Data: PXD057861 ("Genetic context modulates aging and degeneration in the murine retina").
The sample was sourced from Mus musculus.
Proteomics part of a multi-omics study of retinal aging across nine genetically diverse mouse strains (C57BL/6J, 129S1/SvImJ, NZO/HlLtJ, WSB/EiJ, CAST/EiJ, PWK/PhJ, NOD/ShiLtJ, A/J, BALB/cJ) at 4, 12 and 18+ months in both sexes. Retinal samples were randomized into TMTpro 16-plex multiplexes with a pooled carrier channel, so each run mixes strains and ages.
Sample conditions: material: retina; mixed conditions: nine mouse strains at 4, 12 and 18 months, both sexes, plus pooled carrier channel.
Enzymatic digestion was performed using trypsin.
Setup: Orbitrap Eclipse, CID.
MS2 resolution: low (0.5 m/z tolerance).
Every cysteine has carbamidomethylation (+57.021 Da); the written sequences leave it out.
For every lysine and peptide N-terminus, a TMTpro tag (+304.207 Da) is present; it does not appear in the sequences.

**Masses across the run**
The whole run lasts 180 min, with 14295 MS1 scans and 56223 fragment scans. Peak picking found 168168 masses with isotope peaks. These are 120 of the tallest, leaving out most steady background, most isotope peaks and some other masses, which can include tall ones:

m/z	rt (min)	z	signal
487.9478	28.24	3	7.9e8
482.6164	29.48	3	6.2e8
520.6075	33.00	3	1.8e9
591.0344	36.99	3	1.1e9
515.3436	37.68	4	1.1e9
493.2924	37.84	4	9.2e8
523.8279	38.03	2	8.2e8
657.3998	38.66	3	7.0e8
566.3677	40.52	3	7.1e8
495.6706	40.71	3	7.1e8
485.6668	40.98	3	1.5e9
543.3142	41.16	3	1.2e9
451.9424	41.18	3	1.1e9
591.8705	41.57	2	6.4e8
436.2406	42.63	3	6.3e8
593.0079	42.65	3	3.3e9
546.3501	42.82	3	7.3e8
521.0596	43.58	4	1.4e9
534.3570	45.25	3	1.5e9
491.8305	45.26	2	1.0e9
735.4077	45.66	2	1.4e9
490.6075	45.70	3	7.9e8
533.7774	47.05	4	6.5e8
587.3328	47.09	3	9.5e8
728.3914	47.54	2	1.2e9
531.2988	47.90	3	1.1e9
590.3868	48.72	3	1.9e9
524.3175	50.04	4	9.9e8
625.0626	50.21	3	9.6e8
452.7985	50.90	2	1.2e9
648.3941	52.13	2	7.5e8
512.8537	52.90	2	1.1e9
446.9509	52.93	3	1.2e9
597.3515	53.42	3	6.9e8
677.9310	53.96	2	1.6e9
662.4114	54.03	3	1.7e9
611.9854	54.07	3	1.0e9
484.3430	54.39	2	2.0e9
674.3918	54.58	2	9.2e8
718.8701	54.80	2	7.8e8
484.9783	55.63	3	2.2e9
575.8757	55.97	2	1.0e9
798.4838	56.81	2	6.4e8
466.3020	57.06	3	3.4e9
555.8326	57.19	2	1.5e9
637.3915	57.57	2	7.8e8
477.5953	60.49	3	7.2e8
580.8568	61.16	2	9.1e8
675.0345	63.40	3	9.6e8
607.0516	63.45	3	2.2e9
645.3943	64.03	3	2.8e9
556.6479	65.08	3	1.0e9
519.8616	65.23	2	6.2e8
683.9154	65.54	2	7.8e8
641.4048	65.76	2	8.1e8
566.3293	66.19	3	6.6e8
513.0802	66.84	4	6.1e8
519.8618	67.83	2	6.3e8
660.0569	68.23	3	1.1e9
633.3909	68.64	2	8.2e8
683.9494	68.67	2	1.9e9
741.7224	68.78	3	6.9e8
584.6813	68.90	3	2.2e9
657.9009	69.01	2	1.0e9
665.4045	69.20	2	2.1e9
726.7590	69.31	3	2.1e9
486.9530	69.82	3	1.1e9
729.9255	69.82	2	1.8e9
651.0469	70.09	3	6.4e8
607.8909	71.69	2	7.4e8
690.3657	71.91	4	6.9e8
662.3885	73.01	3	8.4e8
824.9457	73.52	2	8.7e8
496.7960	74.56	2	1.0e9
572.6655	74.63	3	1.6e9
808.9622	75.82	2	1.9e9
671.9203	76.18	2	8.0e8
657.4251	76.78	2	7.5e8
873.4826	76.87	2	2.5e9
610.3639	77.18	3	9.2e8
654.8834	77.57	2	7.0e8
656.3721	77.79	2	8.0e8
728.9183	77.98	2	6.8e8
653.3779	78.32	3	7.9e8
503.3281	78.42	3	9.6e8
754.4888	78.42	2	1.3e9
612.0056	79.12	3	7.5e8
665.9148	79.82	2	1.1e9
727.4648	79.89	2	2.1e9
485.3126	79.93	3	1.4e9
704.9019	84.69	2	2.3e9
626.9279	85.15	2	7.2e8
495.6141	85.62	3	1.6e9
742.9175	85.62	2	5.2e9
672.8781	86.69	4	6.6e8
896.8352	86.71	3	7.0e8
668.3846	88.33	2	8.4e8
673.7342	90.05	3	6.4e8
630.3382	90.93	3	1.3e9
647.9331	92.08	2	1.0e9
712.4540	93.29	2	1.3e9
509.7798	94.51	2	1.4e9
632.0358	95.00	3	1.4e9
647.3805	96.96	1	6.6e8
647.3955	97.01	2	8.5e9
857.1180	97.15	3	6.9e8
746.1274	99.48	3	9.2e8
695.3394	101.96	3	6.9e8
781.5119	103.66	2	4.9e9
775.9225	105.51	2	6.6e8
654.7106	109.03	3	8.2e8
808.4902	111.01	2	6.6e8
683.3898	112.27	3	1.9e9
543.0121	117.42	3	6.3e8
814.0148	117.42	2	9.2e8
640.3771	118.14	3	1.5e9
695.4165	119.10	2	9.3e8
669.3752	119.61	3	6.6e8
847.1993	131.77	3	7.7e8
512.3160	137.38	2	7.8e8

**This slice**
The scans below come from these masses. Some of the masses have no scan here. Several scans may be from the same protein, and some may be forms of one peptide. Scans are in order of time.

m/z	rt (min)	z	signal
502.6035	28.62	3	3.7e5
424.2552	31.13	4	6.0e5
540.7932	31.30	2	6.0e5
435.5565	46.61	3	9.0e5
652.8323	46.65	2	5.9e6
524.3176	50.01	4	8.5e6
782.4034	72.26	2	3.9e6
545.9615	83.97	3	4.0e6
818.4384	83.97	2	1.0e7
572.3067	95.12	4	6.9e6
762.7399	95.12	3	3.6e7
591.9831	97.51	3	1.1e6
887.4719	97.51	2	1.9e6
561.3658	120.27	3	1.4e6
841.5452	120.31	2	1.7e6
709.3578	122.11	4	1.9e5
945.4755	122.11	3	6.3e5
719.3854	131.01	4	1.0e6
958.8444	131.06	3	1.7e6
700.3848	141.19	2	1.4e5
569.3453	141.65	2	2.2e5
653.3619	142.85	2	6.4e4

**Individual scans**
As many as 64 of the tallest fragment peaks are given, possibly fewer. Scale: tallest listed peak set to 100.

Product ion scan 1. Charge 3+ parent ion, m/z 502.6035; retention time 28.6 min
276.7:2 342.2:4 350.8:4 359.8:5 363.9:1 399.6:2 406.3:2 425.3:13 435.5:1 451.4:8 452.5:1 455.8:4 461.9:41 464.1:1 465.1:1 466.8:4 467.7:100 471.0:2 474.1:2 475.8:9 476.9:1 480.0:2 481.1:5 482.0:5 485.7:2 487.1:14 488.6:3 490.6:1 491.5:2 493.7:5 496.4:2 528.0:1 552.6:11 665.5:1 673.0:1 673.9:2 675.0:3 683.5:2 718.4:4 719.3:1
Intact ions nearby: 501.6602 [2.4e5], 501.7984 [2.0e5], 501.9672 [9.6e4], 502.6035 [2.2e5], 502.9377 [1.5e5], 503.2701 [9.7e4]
Best candidate: unidentified

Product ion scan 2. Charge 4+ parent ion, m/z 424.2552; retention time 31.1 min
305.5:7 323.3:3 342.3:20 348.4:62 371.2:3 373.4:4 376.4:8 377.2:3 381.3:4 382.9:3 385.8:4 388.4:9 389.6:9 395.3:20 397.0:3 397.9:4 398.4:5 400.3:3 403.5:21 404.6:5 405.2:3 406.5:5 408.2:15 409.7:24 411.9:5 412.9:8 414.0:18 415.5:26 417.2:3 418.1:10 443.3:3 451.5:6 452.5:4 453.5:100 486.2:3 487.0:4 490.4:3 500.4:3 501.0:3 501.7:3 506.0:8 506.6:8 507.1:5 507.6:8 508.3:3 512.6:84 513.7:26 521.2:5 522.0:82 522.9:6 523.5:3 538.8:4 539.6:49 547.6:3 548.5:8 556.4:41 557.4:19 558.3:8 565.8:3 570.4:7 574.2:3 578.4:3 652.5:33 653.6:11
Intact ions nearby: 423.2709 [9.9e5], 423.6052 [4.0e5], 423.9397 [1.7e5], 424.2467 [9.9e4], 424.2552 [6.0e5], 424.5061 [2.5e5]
Best candidate: AYIHSNRPK (prob. 0.95)
Fragment annotation:
305.5 7 none
323.3 3 none
342.3 20 none
348.4 62 a1 or y6+++
371.2 3 none
373.4 4 none
376.4 8 none
377.2 3 none
381.3 4 none
382.9 3 none
385.8 4 none
388.4 9 none
389.6 9 none
395.3 20 b4++
397.0 3 none
397.9 4 none
398.4 5 none
400.3 3 none
403.5 21 none
404.6 5 none
405.2 3 none
406.5 5 none
408.2 15 none
409.7 24 none
411.9 5 none
412.9 8 none
414.0 18 none
415.5 26 b8+++
417.2 3 none
418.1 10 none
443.3 3 none
451.5 6 y1
452.5 4 none
453.5 100 y5++
486.2 3 none
487.0 4 none
490.4 3 none
500.4 3 none
501.0 3 none
501.7 3 none
506.0 8 none
506.6 8 none
507.1 5 none
507.6 8 none
508.3 3 none
512.6 84 none
513.7 26 none
521.2 5 none
522.0 82 y6++
522.9 6 none
523.5 3 none
538.8 4 none
539.6 49 b2
547.6 3 none
548.5 8 y2
556.4 41 none
557.4 19 none
558.3 8 none
565.8 3 none
570.4 7 none
574.2 3 none
578.4 3 none
652.5 33 b3
653.6 11 b3 M+1

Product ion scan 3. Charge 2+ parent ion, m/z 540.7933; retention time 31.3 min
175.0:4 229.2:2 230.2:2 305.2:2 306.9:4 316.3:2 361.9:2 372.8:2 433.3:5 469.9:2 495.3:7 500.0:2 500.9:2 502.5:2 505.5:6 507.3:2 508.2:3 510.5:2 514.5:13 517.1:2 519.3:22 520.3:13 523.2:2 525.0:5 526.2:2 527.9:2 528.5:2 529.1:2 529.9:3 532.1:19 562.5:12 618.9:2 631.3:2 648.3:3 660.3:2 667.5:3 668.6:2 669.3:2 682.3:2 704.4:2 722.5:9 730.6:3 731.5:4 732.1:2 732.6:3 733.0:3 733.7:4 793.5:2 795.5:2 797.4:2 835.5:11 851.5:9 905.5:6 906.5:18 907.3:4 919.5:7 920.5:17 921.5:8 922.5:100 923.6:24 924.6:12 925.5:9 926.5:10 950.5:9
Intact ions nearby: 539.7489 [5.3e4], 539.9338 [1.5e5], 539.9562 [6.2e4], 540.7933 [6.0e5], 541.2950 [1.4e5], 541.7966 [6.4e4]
Best candidate: GAEICAR (prob. 0.95)
Fragment annotation:
175.0 4 y1
229.2 2 none
230.2 2 none
305.2 2 none
306.9 4 none
316.3 2 none
361.9 2 none
372.8 2 none
433.3 5 b2
469.9 2 none
495.3 7 none
500.0 2 none
500.9 2 none
502.5 2 none
505.5 6 none
507.3 2 none
508.2 3 none
510.5 2 none
514.5 13 none
517.1 2 none
519.3 22 y4
520.3 13 none
523.2 2 none
525.0 5 none
526.2 2 none
527.9 2 none
528.5 2 none
529.1 2 none
529.9 3 none
532.1 19 prec-H2O++
562.5 12 b3
618.9 2 none
631.3 2 y5-NH3
648.3 3 y5
660.3 2 none
667.5 3 none
668.6 2 none
669.3 2 none
682.3 2 none
704.4 2 none
722.5 9 none
730.6 3 none
731.5 4 none
732.1 2 none
732.6 3 none
733.0 3 none
733.7 4 none
793.5 2 none
795.5 2 none
797.4 2 none
835.5 11 b5
851.5 9 none
905.5 6 none
906.5 18 b6
907.3 4 b6 M+1
919.5 7 none
920.5 17 none
921.5 8 none
922.5 100 none
923.6 24 none
924.6 12 none
925.5 9 none
926.5 10 none
950.5 9 none

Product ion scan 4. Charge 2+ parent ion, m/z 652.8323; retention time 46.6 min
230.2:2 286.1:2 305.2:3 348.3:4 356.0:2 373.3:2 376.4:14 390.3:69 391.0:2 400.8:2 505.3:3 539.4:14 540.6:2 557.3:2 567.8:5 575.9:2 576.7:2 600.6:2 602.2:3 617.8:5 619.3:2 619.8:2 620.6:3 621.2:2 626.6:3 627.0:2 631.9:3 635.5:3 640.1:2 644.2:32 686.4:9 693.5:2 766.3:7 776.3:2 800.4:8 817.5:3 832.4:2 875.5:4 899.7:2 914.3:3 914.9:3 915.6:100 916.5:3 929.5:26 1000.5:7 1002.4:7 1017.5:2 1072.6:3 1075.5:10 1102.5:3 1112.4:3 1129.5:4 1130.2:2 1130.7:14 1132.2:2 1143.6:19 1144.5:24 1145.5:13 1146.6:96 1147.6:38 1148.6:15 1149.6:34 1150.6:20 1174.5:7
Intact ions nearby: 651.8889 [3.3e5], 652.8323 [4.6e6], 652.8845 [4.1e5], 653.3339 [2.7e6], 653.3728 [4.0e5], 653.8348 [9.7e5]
Best candidate: AYFNDSQR (prob. 0.99)
Fragment annotation:
230.2 2 none
286.1 2 none
305.2 3 none
348.3 4 a1
356.0 2 none
373.3 2 y3-NH3
376.4 14 b1
390.3 69 y3
391.0 2 none
400.8 2 none
505.3 3 y4
539.4 14 b2
540.6 2 none
557.3 2 none
567.8 5 none
575.9 2 none
576.7 2 none
600.6 2 none
602.2 3 y5-NH3
617.8 5 none
619.3 2 none
619.8 2 none
620.6 3 none
621.2 2 none
626.6 3 none
627.0 2 none
631.9 3 none
635.5 3 none
640.1 2 none
644.2 32 prec-H2O++
686.4 9 b3
693.5 2 none
766.3 7 y6
776.3 2 none
800.4 8 b4
817.5 3 none
832.4 2 none
875.5 4 none
899.7 2 none
914.3 3 none
914.9 3 none
915.6 100 b5
916.5 3 b5 M+1
929.5 26 y7
1000.5 7 none
1002.4 7 b6
1017.5 2 none
1072.6 3 none
1075.5 10 none
1102.5 3 a7
1112.4 3 none
1129.5 4 none
1130.2 2 none
1130.7 14 b7
1132.2 2 none
1143.6 19 none
1144.5 24 none
1145.5 13 none
1146.6 96 none
1147.6 38 none
1148.6 15 none
1149.6 34 none
1150.6 20 none
1174.5 7 none

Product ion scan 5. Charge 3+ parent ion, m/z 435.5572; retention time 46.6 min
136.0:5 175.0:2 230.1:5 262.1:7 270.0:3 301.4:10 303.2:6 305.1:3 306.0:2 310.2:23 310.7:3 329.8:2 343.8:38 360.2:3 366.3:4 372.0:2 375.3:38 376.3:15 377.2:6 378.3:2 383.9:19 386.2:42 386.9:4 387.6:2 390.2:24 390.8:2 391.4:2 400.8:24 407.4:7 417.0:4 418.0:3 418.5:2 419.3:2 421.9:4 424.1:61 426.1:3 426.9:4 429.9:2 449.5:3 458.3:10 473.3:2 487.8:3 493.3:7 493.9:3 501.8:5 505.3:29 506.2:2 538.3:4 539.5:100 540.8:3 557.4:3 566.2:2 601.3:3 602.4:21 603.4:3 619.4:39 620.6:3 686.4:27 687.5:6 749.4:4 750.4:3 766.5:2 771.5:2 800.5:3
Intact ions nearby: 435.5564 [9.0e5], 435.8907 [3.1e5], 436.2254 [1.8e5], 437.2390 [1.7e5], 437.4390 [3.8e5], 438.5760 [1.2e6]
The same neutral mass as scan 4, in a different charge state and at about the same time. The peaks in common include that scan's b2, b3, b4, y3, y4 and y6.
Best candidate: AYFNDSQR (prob. 0.99)
Fragment annotation:
136.0 5 none
175.0 2 none
230.1 5 none
262.1 7 none
270.0 3 none
301.4 10 y5-H2O++
303.2 6 y2
305.1 3 none
306.0 2 none
310.2 23 y5++
310.7 3 none
329.8 2 none
343.8 38 b3++
360.2 3 none
366.3 4 none
372.0 2 none
375.3 38 none
376.3 15 none
377.2 6 none
378.3 2 none
383.9 19 y6++
386.2 42 none
386.9 4 none
387.6 2 none
390.2 24 y3
390.8 2 none
391.4 2 none
400.8 24 b4++
407.4 7 none
417.0 4 none
418.0 3 none
418.5 2 none
419.3 2 none
421.9 4 none
424.1 61 none
426.1 3 none
426.9 4 none
429.9 2 none
449.5 3 none
458.3 10 b5++
473.3 2 none
487.8 3 none
493.3 7 none
493.9 3 none
501.8 5 none
505.3 29 y4
506.2 2 y4 M+1
538.3 4 none
539.5 100 b2
540.8 3 none
557.4 3 none
566.2 2 none
601.3 3 none
602.4 21 y5-NH3
603.4 3 y5-NH3 M+1
619.4 39 y5
620.6 3 y5 M+1
686.4 27 b3
687.5 6 b3 M+1
749.4 4 none
750.4 3 none
766.5 2 y6
771.5 2 none
800.5 3 b4

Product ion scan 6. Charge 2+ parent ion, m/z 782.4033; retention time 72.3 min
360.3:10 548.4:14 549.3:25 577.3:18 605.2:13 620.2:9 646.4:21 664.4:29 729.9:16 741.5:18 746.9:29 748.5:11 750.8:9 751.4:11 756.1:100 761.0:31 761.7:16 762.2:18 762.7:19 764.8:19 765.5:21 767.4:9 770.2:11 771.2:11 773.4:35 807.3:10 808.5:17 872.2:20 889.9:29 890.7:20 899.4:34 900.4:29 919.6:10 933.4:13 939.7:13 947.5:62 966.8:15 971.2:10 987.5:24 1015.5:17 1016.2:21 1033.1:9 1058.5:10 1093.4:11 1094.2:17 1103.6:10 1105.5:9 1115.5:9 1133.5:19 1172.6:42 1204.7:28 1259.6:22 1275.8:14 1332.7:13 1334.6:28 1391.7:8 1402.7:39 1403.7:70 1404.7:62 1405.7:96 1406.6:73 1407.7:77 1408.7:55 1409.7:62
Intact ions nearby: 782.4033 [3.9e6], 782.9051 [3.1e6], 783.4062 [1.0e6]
Best candidate: SGGASPWWAAGGR (prob. 0.99)
Fragment annotation:
360.3 10 y4
548.4 14 none
549.3 25 a4
577.3 18 b4
605.2 13 none
620.2 9 none
646.4 21 b5-H2O
664.4 29 b5
729.9 16 none
741.5 18 none
746.9 29 none
748.5 11 none
750.8 9 none
751.4 11 none
756.1 100 none
761.0 31 none
761.7 16 none
762.2 18 none
762.7 19 none
764.8 19 none
765.5 21 none
767.4 9 none
770.2 11 none
771.2 11 none
773.4 35 prec-H2O++
807.3 10 none
808.5 17 none
872.2 20 none
889.9 29 none
890.7 20 none
899.4 34 none
900.4 29 y8
919.6 10 a7
933.4 13 none
939.7 13 none
947.5 62 b7
966.8 15 none
971.2 10 none
987.5 24 y9
1015.5 17 none
1016.2 21 none
1033.1 9 none
1058.5 10 y10
1093.4 11 none
1094.2 17 none
1103.6 10 none
1105.5 9 none
1115.5 9 y11 or b8-H2O
1133.5 19 b8
1172.6 42 y12
1204.7 28 b9
1259.6 22 none
1275.8 14 b10
1332.7 13 b11
1334.6 28 none
1391.7 8 none
1402.7 39 none
1403.7 70 none
1404.7 62 none
1405.7 96 none
1406.6 73 none
1407.7 77 none
1408.7 55 none
1409.7 62 none

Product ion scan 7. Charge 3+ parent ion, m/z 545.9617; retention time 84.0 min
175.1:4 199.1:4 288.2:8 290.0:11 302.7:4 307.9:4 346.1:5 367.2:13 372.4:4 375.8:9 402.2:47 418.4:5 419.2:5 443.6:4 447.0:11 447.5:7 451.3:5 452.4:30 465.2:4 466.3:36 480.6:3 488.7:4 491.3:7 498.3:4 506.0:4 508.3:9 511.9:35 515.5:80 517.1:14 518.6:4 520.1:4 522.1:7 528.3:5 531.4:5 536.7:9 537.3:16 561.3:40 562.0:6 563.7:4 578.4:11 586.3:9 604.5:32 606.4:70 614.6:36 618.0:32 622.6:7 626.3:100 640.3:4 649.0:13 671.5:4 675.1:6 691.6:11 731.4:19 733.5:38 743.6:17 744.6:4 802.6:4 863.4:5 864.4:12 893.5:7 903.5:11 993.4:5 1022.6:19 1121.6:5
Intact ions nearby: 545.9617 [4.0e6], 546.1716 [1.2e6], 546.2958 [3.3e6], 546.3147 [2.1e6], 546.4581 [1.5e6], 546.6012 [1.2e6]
Best candidate: EGIECEVINLR (prob. 0.99)
Fragment annotation:
175.1 4 y1
199.1 4 none
288.2 8 y2
290.0 11 none
302.7 4 none
307.9 4 y5++
346.1 5 none
367.2 13 b4++
372.4 4 y6++
375.8 9 none
402.2 47 y3
418.4 5 none
419.2 5 none
443.6 4 none
447.0 11 none
447.5 7 b5++
451.3 5 none
452.4 30 y7++
465.2 4 none
466.3 36 none
480.6 3 none
488.7 4 none
491.3 7 b2
498.3 4 none
506.0 4 none
508.3 9 none
511.9 35 b6++
515.5 80 y4
517.1 14 y8++
518.6 4 none
520.1 4 none
522.1 7 none
528.3 5 none
531.4 5 none
536.7 9 none
537.3 16 none
561.3 40 b7++
562.0 6 none
563.7 4 none
578.4 11 none
586.3 9 none
604.5 32 b3
606.4 70 none
614.6 36 y5
618.0 32 b8++
622.6 7 none
626.3 100 none
640.3 4 none
649.0 13 none
671.5 4 none
675.1 6 b9++
691.6 11 none
731.4 19 b10++
733.5 38 b4
743.6 17 y6
744.6 4 y6 M+1
802.6 4 none
863.4 5 none
864.4 12 none
893.5 7 b5
903.5 11 y7
993.4 5 none
1022.6 19 b6
1121.6 5 b7

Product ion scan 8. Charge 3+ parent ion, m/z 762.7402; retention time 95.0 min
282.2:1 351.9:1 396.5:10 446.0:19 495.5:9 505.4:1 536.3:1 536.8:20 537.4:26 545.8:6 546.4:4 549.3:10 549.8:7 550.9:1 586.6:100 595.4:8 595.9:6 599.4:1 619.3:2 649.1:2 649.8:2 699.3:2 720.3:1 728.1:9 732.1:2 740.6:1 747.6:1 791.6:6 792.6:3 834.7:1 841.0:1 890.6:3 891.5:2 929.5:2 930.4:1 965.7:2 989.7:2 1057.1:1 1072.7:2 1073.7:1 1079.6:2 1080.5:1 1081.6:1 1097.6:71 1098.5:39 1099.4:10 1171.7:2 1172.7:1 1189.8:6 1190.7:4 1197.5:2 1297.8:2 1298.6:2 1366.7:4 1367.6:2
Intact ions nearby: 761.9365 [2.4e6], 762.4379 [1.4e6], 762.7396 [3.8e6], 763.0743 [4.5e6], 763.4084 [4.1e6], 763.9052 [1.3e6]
Best candidate: TVTNAVVTVPAYFNDSQR (prob. 0.99)
Fragment annotation:
282.2 1 none
351.9 1 none
396.5 10 b5++
446.0 19 b6++
495.5 9 b7++
505.4 1 none
536.3 1 none
536.8 20 none
537.4 26 none
545.8 6 b8++
546.4 4 none
549.3 10 y9++
549.8 7 none
550.9 1 none
586.6 100 b9-H2O++
595.4 8 b9++
595.9 6 none
599.4 1 none
619.3 2 none
649.1 2 none
649.8 2 none
699.3 2 none
720.3 1 none
728.1 9 none
732.1 2 none
740.6 1 none
747.6 1 none
791.6 6 b5
792.6 3 b5 M+1
834.7 1 none
841.0 1 none
890.6 3 b6
891.5 2 b6 M+1
929.5 2 y7
930.4 1 y7 M+1
965.7 2 none
989.7 2 none
1057.1 1 none
1072.7 2 b8-H2O
1073.7 1 b8-H2O M+1
1079.6 2 none
1080.5 1 none
1081.6 1 none
1097.6 71 y9
1098.5 39 y9 M+1
1099.4 10 none
1171.7 2 none
1172.7 1 none
1189.8 6 b9
1190.7 4 b9 M+1
1197.5 2 none
1297.8 2 none
1298.6 2 none
1366.7 4 none
1367.6 2 none

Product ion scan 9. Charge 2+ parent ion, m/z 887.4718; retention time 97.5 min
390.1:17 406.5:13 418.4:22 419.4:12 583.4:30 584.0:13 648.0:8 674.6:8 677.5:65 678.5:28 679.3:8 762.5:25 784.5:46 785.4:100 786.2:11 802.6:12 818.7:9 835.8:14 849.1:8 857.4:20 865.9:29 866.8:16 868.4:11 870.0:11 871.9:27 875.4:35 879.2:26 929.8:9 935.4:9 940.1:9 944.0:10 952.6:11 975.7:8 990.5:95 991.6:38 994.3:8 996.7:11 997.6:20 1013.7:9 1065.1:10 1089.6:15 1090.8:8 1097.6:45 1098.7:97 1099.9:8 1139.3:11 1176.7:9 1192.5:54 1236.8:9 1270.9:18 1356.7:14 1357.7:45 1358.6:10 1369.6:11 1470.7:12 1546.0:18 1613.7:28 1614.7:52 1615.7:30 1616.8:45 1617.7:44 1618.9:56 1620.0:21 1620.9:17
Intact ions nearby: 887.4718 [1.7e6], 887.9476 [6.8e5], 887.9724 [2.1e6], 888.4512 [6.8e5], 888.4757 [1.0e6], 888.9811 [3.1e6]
Best candidate: LSGDTPDVFISYR (prob. 0.99)
Fragment annotation:
390.1 17 none
406.5 13 none
418.4 22 b1
419.4 12 none
583.4 30 none
584.0 13 none
648.0 8 none
674.6 8 none
677.5 65 b4
678.5 28 b4 M+1
679.3 8 none
762.5 25 none
784.5 46 y6
785.4 100 none
786.2 11 none
802.6 12 none
818.7 9 none
835.8 14 none
849.1 8 none
857.4 20 b6-H2O
865.9 29 none
866.8 16 none
868.4 11 none
870.0 11 none
871.9 27 none
875.4 35 b6
879.2 26 none
929.8 9 none
935.4 9 none
940.1 9 none
944.0 10 none
952.6 11 none
975.7 8 none
990.5 95 b7
991.6 38 b7 M+1
994.3 8 none
996.7 11 y8
997.6 20 none
1013.7 9 none
1065.1 10 none
1089.6 15 b8
1090.8 8 b8 M+1
1097.6 45 y9
1098.7 97 none
1099.9 8 none
1139.3 11 none
1176.7 9 none
1192.5 54 none
1236.8 9 b9
1270.9 18 none
1356.7 14 y12
1357.7 45 none
1358.6 10 none
1369.6 11 none
1470.7 12 none
1546.0 18 none
1613.7 28 none
1614.7 52 none
1615.7 30 none
1616.8 45 none
1617.7 44 none
1618.9 56 none
1620.0 21 none
1620.9 17 none

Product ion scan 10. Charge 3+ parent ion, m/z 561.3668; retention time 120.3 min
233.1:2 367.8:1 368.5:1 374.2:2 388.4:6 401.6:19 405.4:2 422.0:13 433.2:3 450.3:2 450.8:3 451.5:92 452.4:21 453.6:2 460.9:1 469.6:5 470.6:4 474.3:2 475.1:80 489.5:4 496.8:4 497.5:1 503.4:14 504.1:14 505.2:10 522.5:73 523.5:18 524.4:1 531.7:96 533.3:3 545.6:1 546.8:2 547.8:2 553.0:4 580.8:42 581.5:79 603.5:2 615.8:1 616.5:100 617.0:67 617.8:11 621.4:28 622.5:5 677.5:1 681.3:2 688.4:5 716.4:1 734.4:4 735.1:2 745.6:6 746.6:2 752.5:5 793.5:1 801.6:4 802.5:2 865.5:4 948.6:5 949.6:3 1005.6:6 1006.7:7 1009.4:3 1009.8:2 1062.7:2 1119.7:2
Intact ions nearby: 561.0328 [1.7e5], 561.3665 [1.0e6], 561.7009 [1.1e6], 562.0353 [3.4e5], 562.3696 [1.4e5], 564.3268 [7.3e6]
Best candidate: AVVNLFLVAK (prob. 0.99)
Fragment annotation:
233.1 2 none
367.8 1 none
368.5 1 none
374.2 2 none
388.4 6 none
401.6 19 b5++
405.4 2 none
422.0 13 none
433.2 3 none
450.3 2 none
450.8 3 none
451.5 92 y1
452.4 21 y1 M+1
453.6 2 none
460.9 1 none
469.6 5 none
470.6 4 none
474.3 2 none
475.1 80 b6++
489.5 4 none
496.8 4 none
497.5 1 none
503.4 14 none
504.1 14 none
505.2 10 none
522.5 73 y2
523.5 18 y2 M+1
524.4 1 none
531.7 96 b7++
533.3 3 none
545.6 1 none
546.8 2 none
547.8 2 none
553.0 4 none
580.8 42 b8++
581.5 79 none
603.5 2 y3-H2O
615.8 1 none
616.5 100 b9++
617.0 67 none
617.8 11 none
621.4 28 y3
622.5 5 y3 M+1
677.5 1 none
681.3 2 none
688.4 5 b4
716.4 1 none
734.4 4 y4
735.1 2 none
745.6 6 none
746.6 2 none
752.5 5 none
793.5 1 none
801.6 4 b5
802.5 2 b5 M+1
865.5 4 none
948.6 5 b6
949.6 3 b6 M+1
1005.6 6 none
1006.7 7 none
1009.4 3 none
1009.8 2 none
1062.7 2 none
1119.7 2 none

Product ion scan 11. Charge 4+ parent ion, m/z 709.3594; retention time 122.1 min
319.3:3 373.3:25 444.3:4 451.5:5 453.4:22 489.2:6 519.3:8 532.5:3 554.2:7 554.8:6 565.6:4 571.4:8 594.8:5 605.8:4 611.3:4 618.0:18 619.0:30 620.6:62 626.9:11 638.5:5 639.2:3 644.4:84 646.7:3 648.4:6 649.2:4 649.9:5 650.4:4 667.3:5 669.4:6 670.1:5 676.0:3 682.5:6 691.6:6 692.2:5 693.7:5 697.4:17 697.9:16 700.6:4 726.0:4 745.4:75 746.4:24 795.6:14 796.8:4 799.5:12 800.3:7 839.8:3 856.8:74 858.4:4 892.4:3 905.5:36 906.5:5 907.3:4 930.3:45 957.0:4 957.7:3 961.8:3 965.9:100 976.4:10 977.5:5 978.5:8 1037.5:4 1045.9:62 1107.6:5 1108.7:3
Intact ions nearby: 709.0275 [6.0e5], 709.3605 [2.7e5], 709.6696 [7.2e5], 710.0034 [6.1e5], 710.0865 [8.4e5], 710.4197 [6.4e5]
Best candidate: EQSPLLHLDLFNFACPEAEGSR (prob. 0.99)
Fragment annotation:
319.3 3 y3
373.3 25 y7++
444.3 4 none
451.5 5 none
453.4 22 y8++
489.2 6 none
519.3 8 y5
532.5 3 none
554.2 7 none
554.8 6 none
565.6 4 none
571.4 8 none
594.8 5 none
605.8 4 none
611.3 4 none
618.0 18 none
619.0 30 none
620.6 62 none
626.9 11 none
638.5 5 none
639.2 3 none
644.4 84 none
646.7 3 none
648.4 6 y6
649.2 4 none
649.9 5 none
650.4 4 none
667.3 5 none
669.4 6 b9++
670.1 5 none
676.0 3 none
682.5 6 none
691.6 6 none
692.2 5 none
693.7 5 none
697.4 17 y18+++
697.9 16 none
700.6 4 none
726.0 4 none
745.4 75 y7
746.4 24 none
795.6 14 none
796.8 4 none
799.5 12 b11++
800.3 7 none
839.8 3 none
856.8 74 b12++
858.4 4 none
892.4 3 none
905.5 36 y8
906.5 5 y8 M+1
907.3 4 none
930.3 45 b13++
957.0 4 none
957.7 3 none
961.8 3 none
965.9 100 b14++
976.4 10 y9
977.5 5 y9 M+1
978.5 8 none
1037.5 4 none
1045.9 62 b15++
1107.6 5 none
1108.7 3 none

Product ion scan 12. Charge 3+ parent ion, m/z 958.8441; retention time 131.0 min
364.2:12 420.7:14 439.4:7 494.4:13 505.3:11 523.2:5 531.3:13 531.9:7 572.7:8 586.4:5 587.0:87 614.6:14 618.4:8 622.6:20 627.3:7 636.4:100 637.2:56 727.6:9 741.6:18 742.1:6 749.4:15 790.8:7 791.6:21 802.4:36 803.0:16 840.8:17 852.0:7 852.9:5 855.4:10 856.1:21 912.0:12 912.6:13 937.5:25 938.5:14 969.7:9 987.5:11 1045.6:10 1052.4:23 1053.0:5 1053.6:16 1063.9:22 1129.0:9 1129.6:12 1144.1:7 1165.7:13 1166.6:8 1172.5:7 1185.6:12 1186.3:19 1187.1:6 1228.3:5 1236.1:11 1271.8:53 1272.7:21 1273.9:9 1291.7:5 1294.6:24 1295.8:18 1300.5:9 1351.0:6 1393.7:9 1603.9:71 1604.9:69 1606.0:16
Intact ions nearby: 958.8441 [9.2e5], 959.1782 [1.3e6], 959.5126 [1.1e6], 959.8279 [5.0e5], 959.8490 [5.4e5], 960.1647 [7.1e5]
Best candidate: DGHLLFGQVPLVEIDGMMLTQTR (prob. 0.99)
Fragment annotation:
364.2 12 b4++
420.7 14 b5++
439.4 7 none
494.4 13 b6++
505.3 11 y4
523.2 5 b7++
531.3 13 none
531.9 7 none
572.7 8 none
586.4 5 a3
587.0 87 b8++
614.6 14 b3
618.4 8 y5
622.6 20 none
627.3 7 none
636.4 100 b9++
637.2 56 none
727.6 9 b4
741.6 18 b11++
742.1 6 none
749.4 15 y6
790.8 7 none
791.6 21 none
802.4 36 y14++
803.0 16 none
840.8 17 none
852.0 7 y15++
852.9 5 none
855.4 10 b13++
856.1 21 none
912.0 12 b14++
912.6 13 none
937.5 25 y8
938.5 14 y8 M+1
969.7 9 b15++ or b6-H2O
987.5 11 b6
1045.6 10 none
1052.4 23 y9
1053.0 5 none
1053.6 16 none
1063.9 22 b17++
1129.0 9 b18++
1129.6 12 none
1144.1 7 none
1165.7 13 y10
1166.6 8 y10 M+1
1172.5 7 b8
1185.6 12 b19++
1186.3 19 none
1187.1 6 none
1228.3 5 y22++
1236.1 11 b20++
1271.8 53 b9
1272.7 21 b9 M+1
1273.9 9 none
1291.7 5 none
1294.6 24 y11
1295.8 18 none
1300.5 9 b21++
1351.0 6 none
1393.7 9 y12
1603.9 71 y14
1604.9 69 y14 M+1
1606.0 16 none

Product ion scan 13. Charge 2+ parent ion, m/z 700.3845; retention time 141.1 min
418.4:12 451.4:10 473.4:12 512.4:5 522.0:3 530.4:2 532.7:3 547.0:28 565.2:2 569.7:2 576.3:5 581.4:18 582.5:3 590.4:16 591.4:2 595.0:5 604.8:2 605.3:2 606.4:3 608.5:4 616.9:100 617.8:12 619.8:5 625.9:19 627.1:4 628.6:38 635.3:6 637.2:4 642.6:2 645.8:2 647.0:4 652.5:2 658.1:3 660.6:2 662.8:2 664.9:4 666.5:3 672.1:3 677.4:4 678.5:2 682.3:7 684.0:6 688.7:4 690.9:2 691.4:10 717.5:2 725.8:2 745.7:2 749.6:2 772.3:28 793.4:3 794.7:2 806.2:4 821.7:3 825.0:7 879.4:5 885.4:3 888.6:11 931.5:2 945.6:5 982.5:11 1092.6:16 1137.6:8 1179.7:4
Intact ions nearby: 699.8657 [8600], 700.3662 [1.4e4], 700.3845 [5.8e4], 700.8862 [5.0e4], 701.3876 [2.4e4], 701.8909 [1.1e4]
Best candidate: LPLPYGFSAM (prob. 0.99)
Fragment annotation:
418.4 12 b1
451.4 10 none
473.4 12 none
512.4 5 y5
522.0 3 none
530.4 2 none
532.7 3 none
547.0 28 none
565.2 2 none
569.7 2 none
576.3 5 none
581.4 18 none
582.5 3 none
590.4 16 none
591.4 2 none
595.0 5 none
604.8 2 none
605.3 2 none
606.4 3 none
608.5 4 none
616.9 100 none
617.8 12 none
619.8 5 none
625.9 19 none
627.1 4 none
628.6 38 b3
635.3 6 none
637.2 4 none
642.6 2 none
645.8 2 none
647.0 4 none
652.5 2 none
658.1 3 none
660.6 2 none
662.8 2 none
664.9 4 none
666.5 3 none
672.1 3 none
677.4 4 none
678.5 2 none
682.3 7 none
684.0 6 none
688.7 4 none
690.9 2 none
691.4 10 prec-H2O++
717.5 2 none
725.8 2 none
745.7 2 none
749.6 2 none
772.3 28 y7
793.4 3 none
794.7 2 none
806.2 4 none
821.7 3 none
825.0 7 none
879.4 5 none
885.4 3 y8
888.6 11 b5
931.5 2 none
945.6 5 b6
982.5 11 y9
1092.6 16 b7
1137.6 8 none
1179.7 4 b8

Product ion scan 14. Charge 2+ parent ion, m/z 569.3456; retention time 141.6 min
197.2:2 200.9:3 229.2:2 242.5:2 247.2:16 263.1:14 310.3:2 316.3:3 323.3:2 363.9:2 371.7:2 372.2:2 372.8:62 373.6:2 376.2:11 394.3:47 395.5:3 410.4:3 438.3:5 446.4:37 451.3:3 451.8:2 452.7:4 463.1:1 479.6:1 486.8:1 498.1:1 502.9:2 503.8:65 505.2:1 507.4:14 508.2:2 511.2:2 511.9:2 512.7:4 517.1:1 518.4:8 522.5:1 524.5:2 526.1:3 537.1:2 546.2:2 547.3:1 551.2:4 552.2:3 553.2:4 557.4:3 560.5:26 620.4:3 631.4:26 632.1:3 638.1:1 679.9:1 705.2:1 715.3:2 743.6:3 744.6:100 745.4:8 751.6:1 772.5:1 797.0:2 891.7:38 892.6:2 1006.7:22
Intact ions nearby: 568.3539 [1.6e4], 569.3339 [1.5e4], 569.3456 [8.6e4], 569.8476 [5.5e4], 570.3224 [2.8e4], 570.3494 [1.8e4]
Best candidate: NVLIFDL (prob. 0.99)
Fragment annotation:
197.2 2 none
200.9 3 none
229.2 2 none
242.5 2 none
247.2 16 y2
263.1 14 none
310.3 2 none
316.3 3 none
323.3 2 none
363.9 2 none
371.7 2 none
372.2 2 none
372.8 62 none
373.6 2 none
376.2 11 y3-H2O
394.3 47 y3
395.5 3 y3 M+1
410.4 3 none
438.3 5 none
446.4 37 none
451.3 3 none
451.8 2 none
452.7 4 none
463.1 1 none
479.6 1 none
486.8 1 none
498.1 1 none
502.9 2 none
503.8 65 none
505.2 1 none
507.4 14 y4
508.2 2 y4 M+1
511.2 2 none
511.9 2 none
512.7 4 none
517.1 1 none
518.4 8 b2
522.5 1 none
524.5 2 none
526.1 3 none
537.1 2 none
546.2 2 none
547.3 1 none
551.2 4 none
552.2 3 none
553.2 4 none
557.4 3 none
560.5 26 prec-H2O++
620.4 3 y5
631.4 26 b3
632.1 3 none
638.1 1 none
679.9 1 none
705.2 1 none
715.3 2 none
743.6 3 none
744.6 100 b4
745.4 8 b4 M+1
751.6 1 none
772.5 1 none
797.0 2 none
891.7 38 b5
892.6 2 b5 M+1
1006.7 22 b6

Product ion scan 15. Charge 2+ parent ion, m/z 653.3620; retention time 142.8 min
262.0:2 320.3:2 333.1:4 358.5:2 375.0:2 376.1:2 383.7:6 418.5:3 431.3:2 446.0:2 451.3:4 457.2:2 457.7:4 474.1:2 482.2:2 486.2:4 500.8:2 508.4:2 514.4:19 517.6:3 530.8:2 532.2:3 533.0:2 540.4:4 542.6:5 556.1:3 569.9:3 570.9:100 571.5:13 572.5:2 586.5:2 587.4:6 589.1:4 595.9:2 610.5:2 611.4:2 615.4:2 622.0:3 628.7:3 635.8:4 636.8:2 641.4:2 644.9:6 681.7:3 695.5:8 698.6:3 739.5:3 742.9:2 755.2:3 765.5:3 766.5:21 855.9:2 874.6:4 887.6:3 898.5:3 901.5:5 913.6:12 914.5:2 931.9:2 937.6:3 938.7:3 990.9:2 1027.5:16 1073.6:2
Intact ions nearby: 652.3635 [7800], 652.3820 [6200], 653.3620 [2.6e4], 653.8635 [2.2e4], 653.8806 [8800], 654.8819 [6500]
Best candidate: NLYAFNLF (prob. 0.99)
Fragment annotation:
262.0 2 none
320.3 2 none
333.1 4 none
358.5 2 none
375.0 2 none
376.1 2 none
383.7 6 none
418.5 3 none
431.3 2 none
446.0 2 none
451.3 4 none
457.2 2 none
457.7 4 none
474.1 2 none
482.2 2 none
486.2 4 none
500.8 2 none
508.4 2 none
514.4 19 b2-H2O
517.6 3 none
530.8 2 none
532.2 3 none
533.0 2 none
540.4 4 y4
542.6 5 none
556.1 3 none
569.9 3 none
570.9 100 none
571.5 13 none
572.5 2 none
586.5 2 none
587.4 6 none
589.1 4 none
595.9 2 none
610.5 2 none
611.4 2 y5
615.4 2 none
622.0 3 none
628.7 3 none
635.8 4 none
636.8 2 none
641.4 2 none
644.9 6 none
681.7 3 none
695.5 8 b3
698.6 3 none
739.5 3 none
742.9 2 none
755.2 3 none
765.5 3 none
766.5 21 b4
855.9 2 none
874.6 4 none
887.6 3 y7
898.5 3 none
901.5 5 none
913.6 12 b5
914.5 2 b5 M+1
931.9 2 none
937.6 3 none
938.7 3 none
990.9 2 none
1027.5 16 b6
1073.6 2 none

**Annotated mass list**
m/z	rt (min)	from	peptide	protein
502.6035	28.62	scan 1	unknown	-
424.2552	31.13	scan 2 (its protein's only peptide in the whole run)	AYIHSNRPK	Odr4 (rests on one peptide)
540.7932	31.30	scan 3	GAEICAR	Pdhb
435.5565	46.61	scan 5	AYFNDSQR	Hspa8 (or a close relative)
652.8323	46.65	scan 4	AYFNDSQR	Hspa8 (or a close relative)
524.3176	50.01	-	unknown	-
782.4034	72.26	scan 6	SGGASPWWAAGGR	Sarm1
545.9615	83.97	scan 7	EGIECEVINLR	Pdhb
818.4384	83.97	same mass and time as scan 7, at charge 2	EGIECEVINLR	Pdhb
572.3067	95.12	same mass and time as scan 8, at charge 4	TVTNAVVTVPAYFNDSQR	Hspa8
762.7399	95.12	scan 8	TVTNAVVTVPAYFNDSQR	Hspa8
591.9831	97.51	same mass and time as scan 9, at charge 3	LSGDTPDVFISYR	Sarm1
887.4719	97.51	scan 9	LSGDTPDVFISYR	Sarm1
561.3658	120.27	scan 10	AVVNLFLVAK	Slc32a1
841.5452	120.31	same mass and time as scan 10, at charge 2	AVVNLFLVAK	Slc32a1
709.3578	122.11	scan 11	EQSPLLHLDLFNFACPEAEGSR	Ccdc177
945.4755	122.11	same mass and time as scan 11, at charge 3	EQSPLLHLDLFNFACPEAEGSR	Ccdc177
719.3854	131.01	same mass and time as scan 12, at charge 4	DGHLLFGQVPLVEIDGMMLTQTR	Gsta4
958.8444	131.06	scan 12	DGHLLFGQVPLVEIDGMMLTQTR	Gsta4
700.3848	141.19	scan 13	LPLPYGFSAM	Ppm1g
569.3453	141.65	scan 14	NVLIFDL	Hspa8 (or a close relative)
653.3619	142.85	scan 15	NLYAFNLF	Vps39

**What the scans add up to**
- Scans 3 and 7: 2 peptides of Pyruvate dehydrogenase E1 component subunit beta, mitochondrial (Pdhb, Q9D051). These scans cover residues 259-269 and 302-308 of its 359 residues.
- Scans 4, 5, 8 and 14: 3 peptides of Heat shock cognate 71 kDa protein (Hspa8, P63017). These scans cover residues 138-155 and 194-200 of its 646 residues. 2 of the peptides could also come from a close relative.
- Scans 6 and 9: 2 peptides of NAD(+) hydrolase SARM1 (Sarm1, Q6PDS3). These scans cover residues 36-48 and 557-569 of its 724 residues.